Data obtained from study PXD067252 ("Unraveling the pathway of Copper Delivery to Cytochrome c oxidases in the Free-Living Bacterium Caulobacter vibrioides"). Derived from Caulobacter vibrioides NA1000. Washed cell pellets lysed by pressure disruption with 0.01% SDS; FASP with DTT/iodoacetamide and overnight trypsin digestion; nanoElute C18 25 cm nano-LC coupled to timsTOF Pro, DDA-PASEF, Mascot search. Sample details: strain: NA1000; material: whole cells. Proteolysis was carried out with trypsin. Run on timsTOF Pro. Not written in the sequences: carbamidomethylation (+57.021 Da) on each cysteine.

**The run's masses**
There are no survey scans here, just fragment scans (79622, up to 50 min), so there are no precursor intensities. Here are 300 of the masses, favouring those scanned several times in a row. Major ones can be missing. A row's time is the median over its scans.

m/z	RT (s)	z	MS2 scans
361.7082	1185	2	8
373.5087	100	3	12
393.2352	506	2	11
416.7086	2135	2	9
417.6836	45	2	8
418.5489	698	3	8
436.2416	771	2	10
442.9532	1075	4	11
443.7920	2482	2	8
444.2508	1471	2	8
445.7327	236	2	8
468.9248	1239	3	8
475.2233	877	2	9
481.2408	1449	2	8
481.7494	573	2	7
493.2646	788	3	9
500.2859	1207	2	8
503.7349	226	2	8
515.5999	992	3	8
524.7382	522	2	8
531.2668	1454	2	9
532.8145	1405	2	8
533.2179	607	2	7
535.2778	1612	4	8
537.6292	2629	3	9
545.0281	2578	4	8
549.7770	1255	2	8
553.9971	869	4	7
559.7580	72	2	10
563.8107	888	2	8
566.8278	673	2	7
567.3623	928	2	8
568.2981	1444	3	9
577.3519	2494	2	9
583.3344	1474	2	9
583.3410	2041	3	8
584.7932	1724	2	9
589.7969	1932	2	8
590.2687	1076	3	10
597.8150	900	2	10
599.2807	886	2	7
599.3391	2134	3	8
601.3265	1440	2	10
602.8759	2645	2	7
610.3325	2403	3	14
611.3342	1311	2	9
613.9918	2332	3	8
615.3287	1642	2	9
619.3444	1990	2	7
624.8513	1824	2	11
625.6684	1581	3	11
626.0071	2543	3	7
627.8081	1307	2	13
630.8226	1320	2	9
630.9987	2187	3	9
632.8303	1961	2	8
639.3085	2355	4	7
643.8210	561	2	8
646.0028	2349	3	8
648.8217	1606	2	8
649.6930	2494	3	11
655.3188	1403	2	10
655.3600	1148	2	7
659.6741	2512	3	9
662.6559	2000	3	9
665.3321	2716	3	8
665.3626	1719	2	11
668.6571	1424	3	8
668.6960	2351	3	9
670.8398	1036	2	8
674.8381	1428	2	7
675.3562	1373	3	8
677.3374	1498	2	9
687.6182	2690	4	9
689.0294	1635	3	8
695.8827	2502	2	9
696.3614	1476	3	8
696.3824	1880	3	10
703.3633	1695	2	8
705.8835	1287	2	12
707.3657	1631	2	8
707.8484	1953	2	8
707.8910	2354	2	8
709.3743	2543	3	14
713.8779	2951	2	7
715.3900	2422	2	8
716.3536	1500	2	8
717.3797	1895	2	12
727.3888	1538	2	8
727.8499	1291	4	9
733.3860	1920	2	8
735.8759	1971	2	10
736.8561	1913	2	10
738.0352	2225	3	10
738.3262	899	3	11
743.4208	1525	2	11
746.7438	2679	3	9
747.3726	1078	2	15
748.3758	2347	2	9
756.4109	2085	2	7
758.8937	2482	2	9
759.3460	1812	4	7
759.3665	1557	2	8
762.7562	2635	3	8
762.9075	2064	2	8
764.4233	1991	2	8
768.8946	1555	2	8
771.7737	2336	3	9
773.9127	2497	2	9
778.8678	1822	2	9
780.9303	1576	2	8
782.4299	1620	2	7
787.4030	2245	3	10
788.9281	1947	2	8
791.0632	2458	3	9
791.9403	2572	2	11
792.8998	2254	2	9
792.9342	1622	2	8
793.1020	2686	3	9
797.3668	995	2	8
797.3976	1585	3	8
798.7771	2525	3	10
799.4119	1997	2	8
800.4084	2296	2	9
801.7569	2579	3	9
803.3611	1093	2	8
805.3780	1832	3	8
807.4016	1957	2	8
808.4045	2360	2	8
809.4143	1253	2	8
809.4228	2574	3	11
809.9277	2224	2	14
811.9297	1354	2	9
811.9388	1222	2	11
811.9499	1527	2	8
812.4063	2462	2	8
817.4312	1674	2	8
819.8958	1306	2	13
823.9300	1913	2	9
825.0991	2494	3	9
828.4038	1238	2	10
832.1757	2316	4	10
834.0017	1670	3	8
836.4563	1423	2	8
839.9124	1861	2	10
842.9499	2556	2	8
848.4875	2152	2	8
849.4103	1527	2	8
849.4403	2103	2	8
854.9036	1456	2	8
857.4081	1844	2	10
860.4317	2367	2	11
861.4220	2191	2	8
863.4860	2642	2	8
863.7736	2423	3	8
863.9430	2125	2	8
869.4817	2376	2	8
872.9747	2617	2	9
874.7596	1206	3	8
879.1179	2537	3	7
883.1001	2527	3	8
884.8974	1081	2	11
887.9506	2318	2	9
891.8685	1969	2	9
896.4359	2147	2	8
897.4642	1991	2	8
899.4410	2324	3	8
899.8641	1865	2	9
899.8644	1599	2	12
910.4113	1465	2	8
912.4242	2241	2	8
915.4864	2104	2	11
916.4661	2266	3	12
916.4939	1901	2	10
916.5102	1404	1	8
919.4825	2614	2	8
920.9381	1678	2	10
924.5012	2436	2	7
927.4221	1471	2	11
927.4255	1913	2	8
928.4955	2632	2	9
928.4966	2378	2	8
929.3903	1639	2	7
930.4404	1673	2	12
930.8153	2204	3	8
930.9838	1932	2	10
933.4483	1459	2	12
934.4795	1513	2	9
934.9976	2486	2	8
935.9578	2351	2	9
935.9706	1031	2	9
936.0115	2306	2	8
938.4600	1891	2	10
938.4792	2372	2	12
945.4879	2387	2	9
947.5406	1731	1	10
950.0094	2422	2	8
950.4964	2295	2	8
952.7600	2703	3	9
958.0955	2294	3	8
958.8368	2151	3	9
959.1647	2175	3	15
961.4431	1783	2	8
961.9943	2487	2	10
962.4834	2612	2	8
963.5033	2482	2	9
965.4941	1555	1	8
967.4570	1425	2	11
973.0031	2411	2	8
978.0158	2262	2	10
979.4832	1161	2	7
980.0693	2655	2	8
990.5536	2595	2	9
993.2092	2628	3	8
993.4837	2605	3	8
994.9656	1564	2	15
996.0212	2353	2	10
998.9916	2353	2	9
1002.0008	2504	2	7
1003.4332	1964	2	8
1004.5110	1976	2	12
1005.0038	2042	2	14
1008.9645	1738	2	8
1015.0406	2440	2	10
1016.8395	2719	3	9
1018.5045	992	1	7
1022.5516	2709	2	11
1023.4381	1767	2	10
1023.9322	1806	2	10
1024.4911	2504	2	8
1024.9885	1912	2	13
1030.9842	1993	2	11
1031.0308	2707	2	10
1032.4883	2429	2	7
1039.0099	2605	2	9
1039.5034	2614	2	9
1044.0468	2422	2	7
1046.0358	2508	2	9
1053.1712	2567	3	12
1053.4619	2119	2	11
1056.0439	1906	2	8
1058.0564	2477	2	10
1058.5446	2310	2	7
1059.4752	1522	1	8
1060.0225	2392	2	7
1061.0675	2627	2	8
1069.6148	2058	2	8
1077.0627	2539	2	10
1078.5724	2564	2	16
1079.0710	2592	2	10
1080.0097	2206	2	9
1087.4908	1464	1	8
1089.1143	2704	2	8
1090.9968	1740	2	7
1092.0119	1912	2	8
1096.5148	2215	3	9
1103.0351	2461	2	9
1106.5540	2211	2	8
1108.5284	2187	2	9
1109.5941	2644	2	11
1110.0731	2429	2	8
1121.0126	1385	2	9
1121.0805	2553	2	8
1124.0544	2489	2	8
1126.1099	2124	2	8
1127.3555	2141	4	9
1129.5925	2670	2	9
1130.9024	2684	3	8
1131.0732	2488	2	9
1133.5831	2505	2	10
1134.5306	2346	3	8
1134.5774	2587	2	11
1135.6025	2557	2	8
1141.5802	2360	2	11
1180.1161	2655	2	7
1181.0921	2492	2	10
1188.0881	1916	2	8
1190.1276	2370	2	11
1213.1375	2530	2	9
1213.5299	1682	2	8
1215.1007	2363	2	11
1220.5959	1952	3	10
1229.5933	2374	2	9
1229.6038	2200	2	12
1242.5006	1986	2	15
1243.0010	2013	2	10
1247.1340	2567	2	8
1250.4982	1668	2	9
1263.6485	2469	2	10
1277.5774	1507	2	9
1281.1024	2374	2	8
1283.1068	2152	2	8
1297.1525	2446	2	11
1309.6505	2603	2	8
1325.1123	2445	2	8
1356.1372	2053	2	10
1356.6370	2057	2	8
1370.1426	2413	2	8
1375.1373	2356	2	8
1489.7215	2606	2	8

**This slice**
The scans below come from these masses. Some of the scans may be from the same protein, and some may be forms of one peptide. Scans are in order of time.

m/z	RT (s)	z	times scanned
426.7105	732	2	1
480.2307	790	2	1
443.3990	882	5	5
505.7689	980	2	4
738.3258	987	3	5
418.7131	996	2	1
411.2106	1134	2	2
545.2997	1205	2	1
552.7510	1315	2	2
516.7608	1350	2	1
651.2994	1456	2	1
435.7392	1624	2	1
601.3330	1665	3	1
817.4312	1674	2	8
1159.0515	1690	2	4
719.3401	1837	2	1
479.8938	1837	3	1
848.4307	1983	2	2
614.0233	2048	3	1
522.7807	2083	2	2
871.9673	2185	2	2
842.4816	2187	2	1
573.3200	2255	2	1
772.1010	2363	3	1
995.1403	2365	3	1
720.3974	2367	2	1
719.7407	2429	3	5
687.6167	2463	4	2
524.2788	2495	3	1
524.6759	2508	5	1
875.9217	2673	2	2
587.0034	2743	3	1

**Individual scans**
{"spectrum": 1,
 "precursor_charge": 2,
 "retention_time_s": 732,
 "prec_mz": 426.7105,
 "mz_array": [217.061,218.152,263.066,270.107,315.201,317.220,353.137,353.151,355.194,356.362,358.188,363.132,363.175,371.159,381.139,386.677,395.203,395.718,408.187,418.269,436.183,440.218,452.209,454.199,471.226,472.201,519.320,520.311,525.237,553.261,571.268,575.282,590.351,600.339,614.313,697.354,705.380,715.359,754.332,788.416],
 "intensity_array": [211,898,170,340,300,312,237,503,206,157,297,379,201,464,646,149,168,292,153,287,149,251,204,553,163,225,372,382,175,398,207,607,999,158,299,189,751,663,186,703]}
Rank 1: M[Oxidation]DATTVAK
Confidence: firm, 99%
Source protein: DUF3126 domain-containing protein (CCNA_02732, A0A0H3C9V5)
Peak annotations:
590.351  y6
218.152  y2
705.380  y7
371.159  b4-64
519.320  y5
270.107  b3-64
317.220  y3
418.269  y4
263.066  b2

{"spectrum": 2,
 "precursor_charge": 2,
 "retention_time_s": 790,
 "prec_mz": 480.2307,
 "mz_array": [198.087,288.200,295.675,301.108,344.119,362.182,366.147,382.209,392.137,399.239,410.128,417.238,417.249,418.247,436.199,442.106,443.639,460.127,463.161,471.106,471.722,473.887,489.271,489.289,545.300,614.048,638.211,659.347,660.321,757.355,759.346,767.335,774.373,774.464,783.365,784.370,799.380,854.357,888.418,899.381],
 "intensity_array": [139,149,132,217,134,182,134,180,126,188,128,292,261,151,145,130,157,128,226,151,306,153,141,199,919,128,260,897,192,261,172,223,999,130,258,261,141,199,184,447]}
Rank 1: ANDNGAEIR
Confidence: firm, 99%
Source protein: Exported protein (CCNA_01521, A0A0H3C6U0)
Peak annotations:
774.373  y7
545.300  y5
659.347  y6
471.722  precursor-17^2
417.249  y3
757.355  y7-17
767.335  b8-18
399.239  y3-18
888.418  y8
288.200  y2
436.199  y8-17^2
344.119  int(NDN)

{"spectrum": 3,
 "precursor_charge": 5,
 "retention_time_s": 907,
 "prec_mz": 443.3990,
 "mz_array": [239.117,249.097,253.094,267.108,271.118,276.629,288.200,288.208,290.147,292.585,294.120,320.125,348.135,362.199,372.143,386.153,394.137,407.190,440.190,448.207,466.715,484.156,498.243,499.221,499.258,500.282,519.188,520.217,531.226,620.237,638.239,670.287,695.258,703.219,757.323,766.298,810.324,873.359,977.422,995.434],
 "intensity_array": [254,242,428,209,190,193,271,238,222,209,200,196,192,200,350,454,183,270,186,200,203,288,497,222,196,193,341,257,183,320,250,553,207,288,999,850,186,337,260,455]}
Rank 1: EHHDHGAPSHITHSGDAHDR
Confidence: good, 90%
Source protein: Host cell attachment protein (CCNA_02604, A0A0H3CAZ2)
Peak annotations:
757.323  y7
766.298  b7-18
670.287  y6
498.243  y4
995.434  y9
386.153  b3-18
253.094  int(HD)
519.188  b4
977.422  y9-18
239.117  a2
638.239  b5-18
249.097  b2-18
290.147  y2
267.108  b2
695.258  b6-18
348.135  b6-18^2

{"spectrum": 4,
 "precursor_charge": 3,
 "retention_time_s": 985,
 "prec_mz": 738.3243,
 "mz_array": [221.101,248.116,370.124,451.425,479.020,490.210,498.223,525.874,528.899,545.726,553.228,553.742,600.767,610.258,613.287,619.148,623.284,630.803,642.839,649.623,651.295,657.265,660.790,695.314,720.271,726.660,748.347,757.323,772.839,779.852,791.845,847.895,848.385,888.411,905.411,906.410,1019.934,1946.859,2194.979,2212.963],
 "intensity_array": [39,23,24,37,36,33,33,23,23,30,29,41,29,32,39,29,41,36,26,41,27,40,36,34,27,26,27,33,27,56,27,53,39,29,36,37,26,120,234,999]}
Rank 1: EHHDHGAPSHITHSGDAHDR
Confidence: good, 90%
Source protein: Host cell attachment protein (CCNA_02604, A0A0H3CAZ2)
Peak annotations:
2212.963  precursor
1946.859  y18
847.895  y16^2
623.284  y11^2
649.623  y18^3
905.411  y17^2
695.314  y19^3
757.323  y7
498.223  y9^2
553.228  b10^2
600.767  b11-18^2
651.295  b12-18^2
791.845  b15-18^2
1019.934  b19^2

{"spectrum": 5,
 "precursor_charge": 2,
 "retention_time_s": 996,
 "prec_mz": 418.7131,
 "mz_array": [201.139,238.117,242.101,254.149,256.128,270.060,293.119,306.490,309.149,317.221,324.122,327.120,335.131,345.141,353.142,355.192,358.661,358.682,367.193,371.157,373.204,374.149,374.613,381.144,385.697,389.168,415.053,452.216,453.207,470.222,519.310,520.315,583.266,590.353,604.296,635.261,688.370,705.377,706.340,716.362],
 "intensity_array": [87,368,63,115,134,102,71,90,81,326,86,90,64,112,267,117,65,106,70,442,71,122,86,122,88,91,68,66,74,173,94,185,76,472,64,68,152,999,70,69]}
Compared with scan 1, this peptide measures about 15.99 Da lighter. The peaks in common include that scan's y3, y5, y6 and y7.
Rank 1: MDATTVAK
Confidence: firm, 98%
Source protein: DUF3126 domain-containing protein (CCNA_02732, A0A0H3C9V5)
Peak annotations:
705.377  y7
590.353  y6
317.221  y3
519.310  y5
389.168  int(DATT)

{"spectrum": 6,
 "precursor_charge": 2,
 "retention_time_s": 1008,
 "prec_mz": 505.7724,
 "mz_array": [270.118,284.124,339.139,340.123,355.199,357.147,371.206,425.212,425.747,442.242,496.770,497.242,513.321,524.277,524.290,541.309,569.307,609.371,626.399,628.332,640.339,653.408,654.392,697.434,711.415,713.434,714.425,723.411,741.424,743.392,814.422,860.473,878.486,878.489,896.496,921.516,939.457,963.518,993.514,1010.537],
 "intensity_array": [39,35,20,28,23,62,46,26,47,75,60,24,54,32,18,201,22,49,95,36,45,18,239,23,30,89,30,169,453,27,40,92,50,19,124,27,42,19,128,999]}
Rank 1: RVDAVISHN
Confidence: firm, 99%
Source protein: Host cell attachment protein (CCNA_02604, A0A0H3CAZ2)
Peak annotations:
1010.537  precursor
741.424  b7
654.392  b6
541.309  b5
723.411  b7-18
626.399  a6
860.473  b8-18
713.434  a7
442.242  b4
357.147  y3
496.770  precursor-18^2
878.486  b8
371.206  b3
640.339  y6
270.118  y2
524.277  b5-17
340.123  y3-17
425.212  b4-17
569.307  y5
339.139  y3-18

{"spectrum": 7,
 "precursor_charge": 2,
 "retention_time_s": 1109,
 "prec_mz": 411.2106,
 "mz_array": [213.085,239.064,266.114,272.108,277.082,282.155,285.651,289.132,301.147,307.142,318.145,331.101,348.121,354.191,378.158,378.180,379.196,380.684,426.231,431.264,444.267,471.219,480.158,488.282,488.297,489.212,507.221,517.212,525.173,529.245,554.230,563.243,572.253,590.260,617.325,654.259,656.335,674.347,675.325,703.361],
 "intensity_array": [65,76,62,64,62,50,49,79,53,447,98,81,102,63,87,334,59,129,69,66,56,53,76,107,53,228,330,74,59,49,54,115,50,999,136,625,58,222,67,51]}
Rank 1: FGEGGNLK
Confidence: good, 90%
Source protein: TonB-dependent receptor (CCNA_00451, A0A0H3C3S0)
Peak annotations:
674.347  y7
617.325  y6
488.282  y5
431.264  y4
656.335  y7-18

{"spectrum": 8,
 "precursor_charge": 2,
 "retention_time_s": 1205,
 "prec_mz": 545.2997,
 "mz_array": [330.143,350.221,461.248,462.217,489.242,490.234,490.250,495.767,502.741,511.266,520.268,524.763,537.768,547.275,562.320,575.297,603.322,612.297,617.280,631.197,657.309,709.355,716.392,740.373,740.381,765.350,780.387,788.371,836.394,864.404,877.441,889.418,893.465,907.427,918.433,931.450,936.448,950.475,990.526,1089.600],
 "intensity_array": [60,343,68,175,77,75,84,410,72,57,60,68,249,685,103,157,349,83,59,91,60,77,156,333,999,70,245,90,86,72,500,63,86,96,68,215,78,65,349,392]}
Rank 1: VPIAM[Oxidation]SQTVK
Confidence: firm, 99%
Source protein: TonB-dependent receptor (CCNA_00451, A0A0H3C3S0)
Peak annotations:
495.767  y9^2
1089.600  precursor
990.526  y9
780.387  y7
716.392  y7-64
562.320  y5
893.465  y8
709.355  y6

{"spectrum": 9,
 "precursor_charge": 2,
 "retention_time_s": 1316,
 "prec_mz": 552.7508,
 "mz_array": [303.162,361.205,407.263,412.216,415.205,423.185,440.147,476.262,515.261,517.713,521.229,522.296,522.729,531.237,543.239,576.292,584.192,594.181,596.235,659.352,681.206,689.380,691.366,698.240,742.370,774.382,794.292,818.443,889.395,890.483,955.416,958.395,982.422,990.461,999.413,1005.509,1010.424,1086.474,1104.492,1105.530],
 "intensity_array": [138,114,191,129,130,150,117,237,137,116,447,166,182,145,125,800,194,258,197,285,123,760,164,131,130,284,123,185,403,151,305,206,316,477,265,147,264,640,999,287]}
Rank 1: NTDDHDLFK
Confidence: firm, 99%
Source protein: Exported protein (CCNA_01521, A0A0H3C6U0)
Peak annotations:
990.461  y8
659.352  y5
774.382  y6
958.395  b8
407.263  y3
522.296  y4
698.240  b6
681.206  b6-17
794.292  b7-17

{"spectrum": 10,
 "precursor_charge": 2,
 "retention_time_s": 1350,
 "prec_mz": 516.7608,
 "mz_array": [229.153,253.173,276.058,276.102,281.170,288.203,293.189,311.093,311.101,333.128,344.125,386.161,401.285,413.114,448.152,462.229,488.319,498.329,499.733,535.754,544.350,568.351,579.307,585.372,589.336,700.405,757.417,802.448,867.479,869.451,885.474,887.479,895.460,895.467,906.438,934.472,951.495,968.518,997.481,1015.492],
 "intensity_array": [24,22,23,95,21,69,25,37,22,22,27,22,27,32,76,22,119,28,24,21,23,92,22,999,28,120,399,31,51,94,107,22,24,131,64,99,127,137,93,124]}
Rank 1: M[Oxidation]QGDPSIIR
Confidence: firm, 99%
Source protein: Bacterioferritin (CCNA_03371, A0A0H3CC54)
Peak annotations:
585.372  y5
757.417  y7
700.405  y6
488.319  y4
885.474  y8
276.102  b2
568.351  y5-17
448.152  b4
288.203  y2
867.479  y8-18
401.285  y3
293.189  y5^2
333.128  b3

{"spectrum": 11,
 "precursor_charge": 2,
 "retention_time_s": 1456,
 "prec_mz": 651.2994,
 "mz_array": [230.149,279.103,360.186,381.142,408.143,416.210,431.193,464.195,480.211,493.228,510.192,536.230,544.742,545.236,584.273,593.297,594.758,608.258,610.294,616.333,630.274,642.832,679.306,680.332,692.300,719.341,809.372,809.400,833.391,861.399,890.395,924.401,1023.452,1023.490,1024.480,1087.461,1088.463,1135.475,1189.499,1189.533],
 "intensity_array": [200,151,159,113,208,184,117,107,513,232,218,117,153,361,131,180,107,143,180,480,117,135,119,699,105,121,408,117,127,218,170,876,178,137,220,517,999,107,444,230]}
Rank 1: ITYDESIGEM[Oxidation]K
Confidence: firm, 99%
Source protein: Bacterioferritin (CCNA_03371, A0A0H3CC54)
Peak annotations:
924.401  y8
680.332  y6
1087.461  y9
480.211  y4
616.333  y6-64
809.372  y7
493.228  b4
861.399  b8-18
408.143  int(YDE)
230.149  y2-64
593.297  y5
594.758  y10^2

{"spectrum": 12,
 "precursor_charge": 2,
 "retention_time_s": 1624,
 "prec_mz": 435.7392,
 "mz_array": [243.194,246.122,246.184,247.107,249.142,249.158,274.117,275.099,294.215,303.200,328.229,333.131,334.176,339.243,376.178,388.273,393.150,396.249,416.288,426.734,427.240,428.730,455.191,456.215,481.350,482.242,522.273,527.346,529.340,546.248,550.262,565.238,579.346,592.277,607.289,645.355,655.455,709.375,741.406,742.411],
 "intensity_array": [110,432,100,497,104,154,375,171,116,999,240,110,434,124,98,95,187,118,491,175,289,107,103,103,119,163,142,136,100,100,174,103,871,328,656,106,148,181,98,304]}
Rank 1: QYYLGVK
Confidence: firm, 99%
Source protein: TonB-dependent receptor (CCNA_00451, A0A0H3C3S0)
Peak annotations:
303.200  y3
579.346  y5
607.289  b5-18
416.288  y4
334.176  int(YLG)
274.117  b2-18
742.411  y6
426.734  precursor-18^2
550.262  b4-18
275.099  b2-17
455.191  b3
246.184  y2

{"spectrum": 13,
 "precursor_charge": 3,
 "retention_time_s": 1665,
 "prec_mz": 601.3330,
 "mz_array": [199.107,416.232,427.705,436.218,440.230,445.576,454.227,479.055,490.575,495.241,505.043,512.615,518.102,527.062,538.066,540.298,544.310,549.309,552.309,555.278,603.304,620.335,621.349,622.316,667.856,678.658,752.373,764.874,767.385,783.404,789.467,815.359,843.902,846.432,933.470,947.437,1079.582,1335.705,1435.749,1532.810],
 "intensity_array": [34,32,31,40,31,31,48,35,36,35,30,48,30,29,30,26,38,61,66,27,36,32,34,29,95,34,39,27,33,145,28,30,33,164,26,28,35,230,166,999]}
Rank 1: GVIPTPSAPAKPPEAQGGK
Confidence: good, 90%
Source protein: Exported protein (CCNA_01521, A0A0H3C6U0)
Peak annotations:
1532.810  y16
1435.749  y15
783.404  y8
667.856  y14^2
454.227  int(PTPSA)
1079.582  y11
199.107  int(PT)
540.298  y11^2

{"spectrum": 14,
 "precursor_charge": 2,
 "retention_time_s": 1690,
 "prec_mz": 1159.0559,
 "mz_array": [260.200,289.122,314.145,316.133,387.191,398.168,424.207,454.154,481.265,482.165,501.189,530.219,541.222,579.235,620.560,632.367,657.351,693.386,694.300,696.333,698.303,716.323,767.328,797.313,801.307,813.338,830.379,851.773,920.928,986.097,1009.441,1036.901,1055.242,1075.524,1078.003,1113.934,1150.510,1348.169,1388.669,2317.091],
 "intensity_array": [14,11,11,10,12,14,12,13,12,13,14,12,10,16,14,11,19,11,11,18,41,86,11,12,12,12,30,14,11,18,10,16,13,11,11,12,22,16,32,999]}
Rank 1: TDGGQASVNVNAQDAQEGDVTIK
Confidence: good, 90%
Source protein: Exported protein (CCNA_01521, A0A0H3C6U0)
Peak annotations:
2317.091  precursor
716.323  b8
698.303  b8-18
1388.669  y13
830.379  b9
260.200  y2
530.219  b6
813.338  b9-17
632.367  y6
1075.524  y10

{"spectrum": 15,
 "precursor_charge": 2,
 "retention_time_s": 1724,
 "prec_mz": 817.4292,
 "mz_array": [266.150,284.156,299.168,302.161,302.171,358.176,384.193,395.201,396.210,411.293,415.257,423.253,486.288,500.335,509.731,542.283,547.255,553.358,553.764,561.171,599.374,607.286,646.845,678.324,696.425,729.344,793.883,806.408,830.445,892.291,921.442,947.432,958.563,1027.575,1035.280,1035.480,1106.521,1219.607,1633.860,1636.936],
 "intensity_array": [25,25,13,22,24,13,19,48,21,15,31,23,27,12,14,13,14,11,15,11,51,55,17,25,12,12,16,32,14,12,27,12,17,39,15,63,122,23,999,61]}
Rank 1: STLILANDKAPN[Deamidated]GYR
Confidence: firm, 98%
Source protein: Exported protein (CCNA_01521, A0A0H3C6U0)
Peak annotations:
1633.860  precursor
1106.521  y10
1035.480  y9
607.286  y5
599.374  b6
395.201  y3
1027.575  b10
806.408  y7
415.257  b4
921.442  y8
284.156  b3-18
678.324  y6
302.171  b3
1219.607  y11
553.764  y10^2
411.293  int(LILA)
509.731  y9-17^2
299.168  int(LAN)

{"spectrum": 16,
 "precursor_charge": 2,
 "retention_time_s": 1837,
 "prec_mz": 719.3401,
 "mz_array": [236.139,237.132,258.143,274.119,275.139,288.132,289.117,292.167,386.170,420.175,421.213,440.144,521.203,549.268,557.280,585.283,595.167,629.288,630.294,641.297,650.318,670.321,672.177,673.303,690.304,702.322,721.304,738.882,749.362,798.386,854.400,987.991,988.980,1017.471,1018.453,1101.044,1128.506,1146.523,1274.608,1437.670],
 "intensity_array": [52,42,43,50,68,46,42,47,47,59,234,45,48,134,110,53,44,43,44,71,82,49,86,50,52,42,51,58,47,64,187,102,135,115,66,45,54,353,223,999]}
Rank 1: YKEYGFTSWEK
Confidence: firm, 99%
Source protein: TonB-dependent receptor (CCNA_00451, A0A0H3C3S0)
Peak annotations:
1437.670  precursor
1146.523  y9
421.213  b3
1274.608  y10
854.400  y7
549.268  y4
1017.471  y8
650.318  y5
641.297  b5
275.139  b2-17
1128.506  y9-18
274.119  int(SW)
292.167  b2
386.170  b6-17^2
258.143  y2-18
629.288  y10-17^2

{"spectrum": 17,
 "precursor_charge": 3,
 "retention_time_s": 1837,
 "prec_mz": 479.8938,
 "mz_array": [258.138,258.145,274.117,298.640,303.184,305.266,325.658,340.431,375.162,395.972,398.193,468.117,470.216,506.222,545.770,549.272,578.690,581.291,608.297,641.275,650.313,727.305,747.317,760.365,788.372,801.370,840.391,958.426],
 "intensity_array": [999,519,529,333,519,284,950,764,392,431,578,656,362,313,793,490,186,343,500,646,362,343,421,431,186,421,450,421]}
Rank 1: YKEYGFTSWEK
Confidence: tentative, 60%
Source protein: TonB-dependent receptor (CCNA_00451, A0A0H3C3S0), if the peptide is right
Peak annotations:
325.658  y5^2
258.145  y2-18
549.272  y4
760.365  a6
958.426  b8-18
650.313  y5
788.372  b6

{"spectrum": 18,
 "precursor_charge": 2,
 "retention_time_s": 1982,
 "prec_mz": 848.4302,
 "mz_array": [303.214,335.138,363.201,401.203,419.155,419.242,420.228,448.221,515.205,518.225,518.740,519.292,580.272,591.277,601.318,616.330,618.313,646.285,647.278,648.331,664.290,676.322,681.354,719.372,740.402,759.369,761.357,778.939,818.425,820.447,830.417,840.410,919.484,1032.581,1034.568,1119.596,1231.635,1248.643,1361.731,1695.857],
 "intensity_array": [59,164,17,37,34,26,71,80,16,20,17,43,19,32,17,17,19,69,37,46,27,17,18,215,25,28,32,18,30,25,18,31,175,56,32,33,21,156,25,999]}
Rank 1: GYNIESLTVAETDRK
Confidence: firm, 99%
Source protein: Acetolactate synthase small subunit (CCNA_02186, A0A0H3CBE5)
Peak annotations:
1695.857  precursor
719.372  y6
919.484  y8
335.138  b3
1248.643  y11
448.221  b4
646.285  b6-18
303.214  y2
1032.581  y9
648.331  y5
519.292  y4
401.203  y7-17^2
647.278  b6-17
1119.596  y10
818.425  y7
759.369  b7-18
664.290  b6
1361.731  y12
1231.635  y11-17
681.354  y12^2

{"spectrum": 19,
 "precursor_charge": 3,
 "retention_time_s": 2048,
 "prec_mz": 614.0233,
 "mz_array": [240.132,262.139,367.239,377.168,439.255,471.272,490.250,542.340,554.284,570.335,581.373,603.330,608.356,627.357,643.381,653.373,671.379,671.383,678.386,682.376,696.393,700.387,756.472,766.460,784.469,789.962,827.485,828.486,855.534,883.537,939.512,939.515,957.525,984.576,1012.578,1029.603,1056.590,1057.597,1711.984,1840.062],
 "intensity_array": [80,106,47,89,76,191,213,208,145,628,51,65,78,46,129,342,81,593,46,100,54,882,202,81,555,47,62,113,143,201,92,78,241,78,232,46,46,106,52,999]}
Rank 1: RGVTGVTLVEKPLLDDK
Confidence: firm, 99%
Source protein: Hypoxia negative feedback regulator FixT (fixT, A0A0H3C7T7)
Peak annotations:
1840.062  precursor
700.387  y6
570.335  b6
671.383  b7
784.469  b8
653.373  b7-18
957.525  y8
1012.578  b10
490.250  y4
542.340  a6
756.472  a8
883.537  b9
471.272  b5
554.284  int(PLLDD)
855.534  a9
828.486  y7
262.139  y2
682.376  y6-18
377.168  y3
766.460  b8-18
608.356  precursor-17^3
939.515  y8-18
984.576  a10
439.255  int(PLLD)
603.330  y5
789.962  b15^2
627.357  y11-17^2
1056.590  y9

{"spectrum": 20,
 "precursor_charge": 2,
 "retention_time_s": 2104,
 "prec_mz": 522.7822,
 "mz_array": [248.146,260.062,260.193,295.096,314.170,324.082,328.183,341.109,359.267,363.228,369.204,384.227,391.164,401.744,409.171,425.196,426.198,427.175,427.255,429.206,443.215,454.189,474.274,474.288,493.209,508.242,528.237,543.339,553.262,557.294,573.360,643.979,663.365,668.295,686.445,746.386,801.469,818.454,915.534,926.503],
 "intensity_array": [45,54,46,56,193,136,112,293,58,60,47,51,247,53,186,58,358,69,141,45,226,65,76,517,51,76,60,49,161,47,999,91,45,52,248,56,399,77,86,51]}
Rank 1: ENDLVDVIK
Confidence: firm, 99%
Source protein: TonB-dependent receptor (CCNA_00451, A0A0H3C3S0)
Peak annotations:
573.360  y5
474.288  y4
801.469  y7
341.109  b3-18
686.445  y6
443.215  int(DLVD)
314.170  int(VDV)
553.262  b5-18
427.255  int(LVDV)
328.183  int(DLV)
454.189  b4-18
359.267  y3
668.295  b6-18
260.193  y2

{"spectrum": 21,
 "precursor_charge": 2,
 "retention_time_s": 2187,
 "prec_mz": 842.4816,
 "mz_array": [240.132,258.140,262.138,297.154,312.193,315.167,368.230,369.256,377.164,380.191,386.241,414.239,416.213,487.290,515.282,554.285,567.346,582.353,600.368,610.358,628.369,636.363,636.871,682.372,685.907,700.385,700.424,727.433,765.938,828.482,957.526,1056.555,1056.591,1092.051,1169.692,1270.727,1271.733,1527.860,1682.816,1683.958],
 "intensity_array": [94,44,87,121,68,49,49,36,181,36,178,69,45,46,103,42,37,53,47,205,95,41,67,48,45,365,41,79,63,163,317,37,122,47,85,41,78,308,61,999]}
Against scan 19, the neutral mass is about 156.10 Da lighter. The peaks in common include that scan's y2, y3, y6, y7, y8 and y9. Shifted by that mass: scan 19's b5 to 315.167 (b4 here), b6 to 414.239 (b5 here), b7 to 515.282 (b6 here), b8 to 628.369 (b7 here), b9 to 727.433 (b8 here).
Rank 1: GVTGVTLVEKPLLDDK
Confidence: firm, 99%
Source protein: Hypoxia negative feedback regulator FixT (fixT, A0A0H3C7T7)
Peak annotations:
1683.958  precursor
700.385  y6
957.526  y8
1527.860  y14
610.358  b7-18
377.164  y3
386.241  a5
828.482  y7
1056.591  y9
297.154  b4-18
515.282  b6
628.369  b7
240.132  b3-18
262.138  y2
1169.692  y10
727.433  b8
414.239  b5
315.167  b4
682.372  y6-18
600.368  a7
487.290  a6
258.140  b3
554.285  int(PLLDD)
1270.727  y11

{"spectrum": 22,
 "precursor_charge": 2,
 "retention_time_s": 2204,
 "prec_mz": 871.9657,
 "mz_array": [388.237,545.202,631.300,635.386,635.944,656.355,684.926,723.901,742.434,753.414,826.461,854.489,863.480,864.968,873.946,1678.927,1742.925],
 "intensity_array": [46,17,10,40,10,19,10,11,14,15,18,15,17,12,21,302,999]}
Rank 1: M[Oxidation]NPDAITLVVVADGRR
Confidence: tentative, 60%
Source protein: Host cell attachment protein (CCNA_02604, A0A0H3CAZ2), if the peptide is right
Peak annotations:
1742.925  precursor
388.237  y3
635.386  y12^2
656.355  y6-17
545.202  b5
854.489  y8-17

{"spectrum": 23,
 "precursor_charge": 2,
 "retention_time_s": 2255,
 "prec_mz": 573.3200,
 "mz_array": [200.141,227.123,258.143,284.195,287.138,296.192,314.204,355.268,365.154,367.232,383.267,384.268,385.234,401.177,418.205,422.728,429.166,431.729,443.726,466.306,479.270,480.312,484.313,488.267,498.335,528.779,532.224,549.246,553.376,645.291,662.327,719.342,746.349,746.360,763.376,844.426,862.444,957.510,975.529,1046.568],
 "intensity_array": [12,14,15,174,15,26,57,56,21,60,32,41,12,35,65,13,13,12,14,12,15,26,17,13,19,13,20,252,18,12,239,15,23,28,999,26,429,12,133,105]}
Rank 1: VALVTLMNER
Confidence: firm, 99%
Source protein: Acyl-CoA dehydrogenase (CCNA_02563, A0A0H3C9E8)
Peak annotations:
763.376  y6
862.444  y7
549.246  y4
662.327  y5
284.195  b3
975.529  y8
1046.568  y9
418.205  y3
355.268  a4
401.177  y3-17
383.267  b4
844.426  y7-18
746.349  y6-17
532.224  y4-17
484.313  b5
287.138  y2-17
488.267  y8^2
466.306  b5-18
957.510  y8-18
431.729  y7^2

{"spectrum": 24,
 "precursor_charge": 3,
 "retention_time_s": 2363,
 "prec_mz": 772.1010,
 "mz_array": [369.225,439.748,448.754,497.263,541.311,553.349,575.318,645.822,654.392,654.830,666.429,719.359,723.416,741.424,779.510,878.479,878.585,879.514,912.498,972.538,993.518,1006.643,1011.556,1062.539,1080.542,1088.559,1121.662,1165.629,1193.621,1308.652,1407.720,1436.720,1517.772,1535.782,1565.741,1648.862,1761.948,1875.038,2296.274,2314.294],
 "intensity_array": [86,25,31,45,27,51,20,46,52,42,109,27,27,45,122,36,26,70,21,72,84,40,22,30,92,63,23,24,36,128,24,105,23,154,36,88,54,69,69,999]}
Relative to scan 6, the neutral mass is about 1303.75 Da heavier. The peaks in common include scan 6's b5, b6, b7 and b8.
Rank 1: RVDAVISHN[Deamidated]SIDQVILIAPPR
Confidence: firm, 99%
Source protein: Host cell attachment protein (CCNA_02604, A0A0H3CAZ2)
Peak annotations:
2314.294  precursor
1535.782  b14
1308.652  b12
779.510  y7
666.429  y6
1436.720  b13
1080.542  b10
1648.862  b15
369.225  y3
993.518  b9
972.538  y18^2
1875.038  b17
1761.948  b16
654.392  b6
553.349  y5
645.822  b12-18^2
741.424  b7
497.263  b9^2
654.830  b12^2
1006.643  y9
878.479  b8
1193.621  b11
1062.539  b10-18
723.416  b7-18
541.311  b5
878.585  y8
439.748  b8^2
1165.629  a11
1517.772  b14-18
1121.662  y10

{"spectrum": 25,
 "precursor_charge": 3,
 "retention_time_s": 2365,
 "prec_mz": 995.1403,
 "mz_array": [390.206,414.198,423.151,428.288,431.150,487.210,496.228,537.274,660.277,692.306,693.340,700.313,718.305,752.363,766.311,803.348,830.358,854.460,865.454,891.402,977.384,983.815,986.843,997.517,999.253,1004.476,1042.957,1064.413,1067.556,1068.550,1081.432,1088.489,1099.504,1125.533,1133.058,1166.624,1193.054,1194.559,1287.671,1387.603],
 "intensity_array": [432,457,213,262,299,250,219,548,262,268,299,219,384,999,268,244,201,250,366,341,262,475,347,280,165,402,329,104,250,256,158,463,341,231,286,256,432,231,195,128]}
Rank 1: TEQEATGNYSTGFTTQTVTTLGGTFSQR
Confidence: good, 90%
Source protein: TonB-dependent receptor (CCNA_00451, A0A0H3C3S0)
Peak annotations:
752.363  y7
537.274  y4
390.206  y3
865.454  y8
660.277  b6
977.384  b9-17
1166.624  y11
1067.556  y10
1125.533  y21-17^2
1081.432  b10
1064.413  b10-17

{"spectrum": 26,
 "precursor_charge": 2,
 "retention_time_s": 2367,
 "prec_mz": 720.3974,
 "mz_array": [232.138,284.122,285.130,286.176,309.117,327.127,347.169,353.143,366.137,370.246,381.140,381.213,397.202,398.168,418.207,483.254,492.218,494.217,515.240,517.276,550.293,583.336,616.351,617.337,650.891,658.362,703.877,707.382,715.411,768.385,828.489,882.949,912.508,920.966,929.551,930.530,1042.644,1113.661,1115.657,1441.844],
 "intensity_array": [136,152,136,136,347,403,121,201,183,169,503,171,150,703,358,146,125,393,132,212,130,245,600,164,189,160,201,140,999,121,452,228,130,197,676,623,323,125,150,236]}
Rank 1: NPDAITLVVVADGR
Confidence: firm, 99%
Source protein: Host cell attachment protein (CCNA_02604, A0A0H3CAZ2)
Peak annotations:
715.411  y7
398.168  b4
929.551  y9
616.351  y6
381.140  b4-17
828.489  y8
327.127  b3
494.217  b5-17
418.207  y4
309.117  b3-18
1042.644  y10
517.276  y5
707.382  b7-18
232.138  y2
286.176  int(AIT)
912.508  y9-17
1113.661  y11
347.169  y3

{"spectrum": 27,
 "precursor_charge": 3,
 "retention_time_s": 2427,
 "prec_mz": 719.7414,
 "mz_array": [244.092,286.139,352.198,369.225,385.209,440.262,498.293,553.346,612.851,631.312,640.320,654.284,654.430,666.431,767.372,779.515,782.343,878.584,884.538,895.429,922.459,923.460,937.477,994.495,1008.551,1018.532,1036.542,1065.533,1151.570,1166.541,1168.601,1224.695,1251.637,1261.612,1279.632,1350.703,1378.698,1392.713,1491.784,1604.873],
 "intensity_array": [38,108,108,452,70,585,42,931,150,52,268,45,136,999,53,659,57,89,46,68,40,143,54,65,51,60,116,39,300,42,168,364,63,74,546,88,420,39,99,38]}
Compared with scan 24, the neutral mass is about 157.08 Da lighter. The peaks in common include scan 24's y3, y5, y6, y7 and y8. Moved by the same mass: that scan's b10 to 923.460 (b9 here), b11 to 1036.542 (b10 here), b12 to 1151.570 (b11 here), b13 to 1279.632 (b12 here), b14 to 1378.698 (b13 here).
Rank 1: VDAVISHNSIDQVILIAPPR
Confidence: firm, 99%
Source protein: Host cell attachment protein (CCNA_02604, A0A0H3CAZ2)
Peak annotations:
666.431  y6
553.346  y5
779.515  y7
440.262  y4
1279.632  b12
369.225  y3
1378.698  b13
1151.570  b11
640.320  b12^2
923.460  b9
1036.542  b10
286.139  b3
352.198  y3-17
1491.784  b14
878.584  y8
1350.703  a13
1261.612  b12-18
385.209  b4
1251.637  a12
1018.532  b10-18
631.312  b12-18^2
1008.551  a10
498.293  b5
1604.873  b15
244.092  int(DQ)

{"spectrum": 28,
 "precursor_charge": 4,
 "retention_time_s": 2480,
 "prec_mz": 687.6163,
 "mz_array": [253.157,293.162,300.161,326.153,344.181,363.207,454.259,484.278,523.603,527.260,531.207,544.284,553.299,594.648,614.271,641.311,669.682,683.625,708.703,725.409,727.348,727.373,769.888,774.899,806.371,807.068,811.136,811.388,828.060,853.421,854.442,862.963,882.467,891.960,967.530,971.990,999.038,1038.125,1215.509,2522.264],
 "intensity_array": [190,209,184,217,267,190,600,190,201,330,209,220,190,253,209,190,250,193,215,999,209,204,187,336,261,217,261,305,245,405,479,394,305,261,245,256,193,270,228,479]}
Rank 1: KVTGSDAHDRVDATIITLETAVHAAR
Confidence: good, 90%
Source protein: Host cell attachment protein (CCNA_02604, A0A0H3CAZ2)
Peak annotations:
725.409  y7
454.259  y4
854.442  y8
774.899  b15-18^2
882.467  b17-17^2
344.181  int(TLE)
967.530  y9
807.068  y23^3
708.703  b20^3
727.348  b14^2
363.207  y7^2
484.278  y9^2
641.311  b12^2
300.161  y3-17

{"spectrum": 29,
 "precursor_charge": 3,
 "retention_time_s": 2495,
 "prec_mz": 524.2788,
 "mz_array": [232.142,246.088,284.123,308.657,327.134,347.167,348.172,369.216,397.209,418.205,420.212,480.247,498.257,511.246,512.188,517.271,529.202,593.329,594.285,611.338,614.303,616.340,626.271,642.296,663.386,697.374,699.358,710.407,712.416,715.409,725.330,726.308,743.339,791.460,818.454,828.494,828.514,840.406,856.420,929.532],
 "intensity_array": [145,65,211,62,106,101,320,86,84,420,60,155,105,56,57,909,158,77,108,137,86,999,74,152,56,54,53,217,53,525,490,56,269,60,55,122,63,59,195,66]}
Relative to scan 26, this peptide measures about 131.03 Da heavier. Recurring here: scan 26's y2, y3, y4, y5, y6, y7, y8 and y9. Shifted by that mass: that scan's b4 to 529.202 (b5 here).
Rank 1: MNPDAITLVVVADGR
Confidence: firm, 99%
Source protein: Host cell attachment protein (CCNA_02604, A0A0H3CAZ2)
Peak annotations:
616.340  y6
517.271  y5
715.409  y7
725.330  b7-18
418.205  y4
743.339  b7
284.123  int(PDA)
856.420  b8
529.202  b5
642.296  b6
232.142  y2
611.338  int(PDAITL)
828.494  y8
498.257  int(PDAIT)
347.167  y3
397.209  int(PDAI)
929.532  y9
246.088  b2
512.188  b5-17
726.308  b7-17
663.386  y13^2

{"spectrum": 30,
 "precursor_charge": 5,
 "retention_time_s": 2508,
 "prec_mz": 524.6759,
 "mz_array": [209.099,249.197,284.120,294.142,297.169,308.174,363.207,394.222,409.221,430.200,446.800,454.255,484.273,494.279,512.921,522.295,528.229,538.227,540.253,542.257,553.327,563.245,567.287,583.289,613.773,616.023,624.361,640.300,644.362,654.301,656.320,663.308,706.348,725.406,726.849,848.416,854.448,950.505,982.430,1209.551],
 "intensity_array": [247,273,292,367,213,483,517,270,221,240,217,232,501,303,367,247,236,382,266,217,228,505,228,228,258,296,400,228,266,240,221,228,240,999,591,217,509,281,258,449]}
Relative to scan 28, this peptide measures about 128.09 Da lighter. Recurring here: that scan's y4, y7, y7^2, y8 and y9^2. Moved by the same mass, divided by the ion's charge: that scan's b14^2 to 663.308 (b13^2 here).
Rank 1: VTGSDAHDRVDATIITLETAVHAAR
Confidence: good, 90%
Source protein: Host cell attachment protein (CCNA_02604, A0A0H3CAZ2)
Peak annotations:
725.406  y7
363.207  y7^2
854.448  y8
484.273  y9^2
308.174  int(AVH)
624.361  y6
950.505  y9-17
654.301  b13-18^2
454.255  y4
553.327  y5
663.308  b13^2
409.221  int(TAVH)

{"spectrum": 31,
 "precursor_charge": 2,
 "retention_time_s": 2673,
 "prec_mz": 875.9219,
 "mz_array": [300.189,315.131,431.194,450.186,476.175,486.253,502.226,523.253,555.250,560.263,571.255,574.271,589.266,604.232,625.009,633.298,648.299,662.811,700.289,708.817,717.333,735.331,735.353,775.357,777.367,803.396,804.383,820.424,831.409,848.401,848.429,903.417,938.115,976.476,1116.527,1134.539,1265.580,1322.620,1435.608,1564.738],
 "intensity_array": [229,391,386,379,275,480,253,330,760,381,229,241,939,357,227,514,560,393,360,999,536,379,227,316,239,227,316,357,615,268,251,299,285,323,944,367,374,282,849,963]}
Rank 1: SLGEANYLQSAMGELPA
Confidence: firm, 99%
Source protein: Bacterioferritin (CCNA_03371, A0A0H3CC54)
Peak annotations:
1564.738  b15
1116.527  b11-18
555.250  b6-17
717.333  b7-18
486.253  y5
315.131  int(EAN)
431.194  int(MGEL)
735.331  b7
1265.580  b12
1134.539  b11
976.476  b9
775.357  y8
903.417  y9
1322.620  b13
848.401  b8
300.189  y3

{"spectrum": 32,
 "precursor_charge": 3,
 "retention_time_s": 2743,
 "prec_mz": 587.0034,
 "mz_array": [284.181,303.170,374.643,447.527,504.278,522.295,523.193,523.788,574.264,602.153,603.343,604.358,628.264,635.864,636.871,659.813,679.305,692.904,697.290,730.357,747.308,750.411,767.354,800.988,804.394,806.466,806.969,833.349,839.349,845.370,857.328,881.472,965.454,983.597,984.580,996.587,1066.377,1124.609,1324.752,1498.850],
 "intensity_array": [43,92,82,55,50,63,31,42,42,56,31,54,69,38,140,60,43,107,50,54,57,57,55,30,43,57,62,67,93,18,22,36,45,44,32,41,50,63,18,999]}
Rank 1: FLDLMRPLGLVELSR
Confidence: firm, 99%
Source protein: Acetolactate synthase small subunit (CCNA_02186, A0A0H3CBE5)
Peak annotations:
1498.850  y13
522.295  b9^2
806.969  y14^2 isotope
806.466  y14^2
504.278  y4
983.597  y9
635.864  y11^2
603.343  y5

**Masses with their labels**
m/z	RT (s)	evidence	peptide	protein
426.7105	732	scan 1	M[Oxidation]DATTVAK	DUF3126 domain-containing protein (A0A0H3C9V5)
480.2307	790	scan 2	ANDNGAEIR	Exported protein (A0A0H3C6U0)
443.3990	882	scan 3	EHHDHGAPSHITHSGDAHDR	Host cell attachment protein (A0A0H3CAZ2)
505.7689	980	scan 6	RVDAVISHN	Host cell attachment protein (A0A0H3CAZ2)
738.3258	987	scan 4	EHHDHGAPSHITHSGDAHDR	Host cell attachment protein (A0A0H3CAZ2)
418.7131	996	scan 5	MDATTVAK	DUF3126 domain-containing protein (A0A0H3C9V5)
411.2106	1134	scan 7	FGEGGNLK	TonB-dependent receptor (A0A0H3C3S0)
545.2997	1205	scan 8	VPIAM[Oxidation]SQTVK	TonB-dependent receptor (A0A0H3C3S0)
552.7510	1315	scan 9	NTDDHDLFK	Exported protein (A0A0H3C6U0)
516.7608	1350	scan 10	M[Oxidation]QGDPSIIR	Bacterioferritin (A0A0H3CC54)
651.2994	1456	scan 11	ITYDESIGEM[Oxidation]K	Bacterioferritin (A0A0H3CC54)
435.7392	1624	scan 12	QYYLGVK	TonB-dependent receptor (A0A0H3C3S0)
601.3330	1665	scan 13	GVIPTPSAPAKPPEAQGGK	Exported protein (A0A0H3C6U0)
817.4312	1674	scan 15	STLILANDKAPN[Deamidated]GYR	Exported protein (A0A0H3C6U0)
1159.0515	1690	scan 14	TDGGQASVNVNAQDAQEGDVTIK	Exported protein (A0A0H3C6U0)
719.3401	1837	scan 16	YKEYGFTSWEK	TonB-dependent receptor (A0A0H3C3S0)
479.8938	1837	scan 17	YKEYGFTSWEK (uncertain)	TonB-dependent receptor (A0A0H3C3S0), if the peptide is right
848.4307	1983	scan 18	GYNIESLTVAETDRK	Acetolactate synthase small subunit (A0A0H3CBE5)
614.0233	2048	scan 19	RGVTGVTLVEKPLLDDK	fixT
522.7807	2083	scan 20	ENDLVDVIK	TonB-dependent receptor (A0A0H3C3S0)
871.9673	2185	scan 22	M[Oxidation]NPDAITLVVVADGRR (uncertain)	Host cell attachment protein (A0A0H3CAZ2), if the peptide is right
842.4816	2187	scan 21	GVTGVTLVEKPLLDDK	fixT
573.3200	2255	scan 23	VALVTLMNER	Acyl-CoA dehydrogenase (A0A0H3C9E8)
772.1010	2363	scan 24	RVDAVISHN[Deamidated]SIDQVILIAPPR	Host cell attachment protein (A0A0H3CAZ2)
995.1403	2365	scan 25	TEQEATGNYSTGFTTQTVTTLGGTFSQR	TonB-dependent receptor (A0A0H3C3S0)
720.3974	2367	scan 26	NPDAITLVVVADGR	Host cell attachment protein (A0A0H3CAZ2)
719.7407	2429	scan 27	VDAVISHNSIDQVILIAPPR	Host cell attachment protein (A0A0H3CAZ2)
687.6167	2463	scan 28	KVTGSDAHDRVDATIITLETAVHAAR	Host cell attachment protein (A0A0H3CAZ2)
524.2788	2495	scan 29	MNPDAITLVVVADGR	Host cell attachment protein (A0A0H3CAZ2)
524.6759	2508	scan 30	VTGSDAHDRVDATIITLETAVHAAR	Host cell attachment protein (A0A0H3CAZ2)
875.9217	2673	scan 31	SLGEANYLQSAMGELPA	Bacterioferritin (A0A0H3CC54)
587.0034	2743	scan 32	FLDLMRPLGLVELSR	Acetolactate synthase small subunit (A0A0H3CBE5)

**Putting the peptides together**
- Scans 2, 9, 13, 14 and 15: 5 peptides of Exported protein (CCNA_01521, A0A0H3C6U0). These scans cover residues 103-121, 171-202, 212-226 and 251-259 of its 271 residues.
- Scans 3, 4, 6, 24, 26, 27, 28, 29 and 30: 8 peptides of Host cell attachment protein (CCNA_02604, A0A0H3CAZ2). These scans cover residues 1-15, 41-60, 72-92 and 108-133 of its 138 residues. Scan 22 may belong here too.
- Scans 7, 8, 12, 16, 20 and 25: 6 peptides of TonB-dependent receptor (CCNA_00451, A0A0H3C3S0). These scans cover residues 66-74, 428-435, 536-546, 671-708 and 1004-1010 of its 1013 residues. Scan 17 may belong here too.
- Scans 10, 11 and 31: 3 peptides of Bacterioferritin (CCNA_03371, A0A0H3CC54). These scans cover residues 1-9, 43-53 and 143-159 of its 159 residues.
- Scans 18 and 32: 2 peptides of Acetolactate synthase small subunit (CCNA_02186, A0A0H3CBE5). These scans cover residues 49-63 and 158-172 of its 185 residues.
- Scans 19 and 21: 2 peptides of Hypoxia negative feedback regulator FixT (fixT, A0A0H3C7T7). These scans cover residues 93-109 of its 125 residues.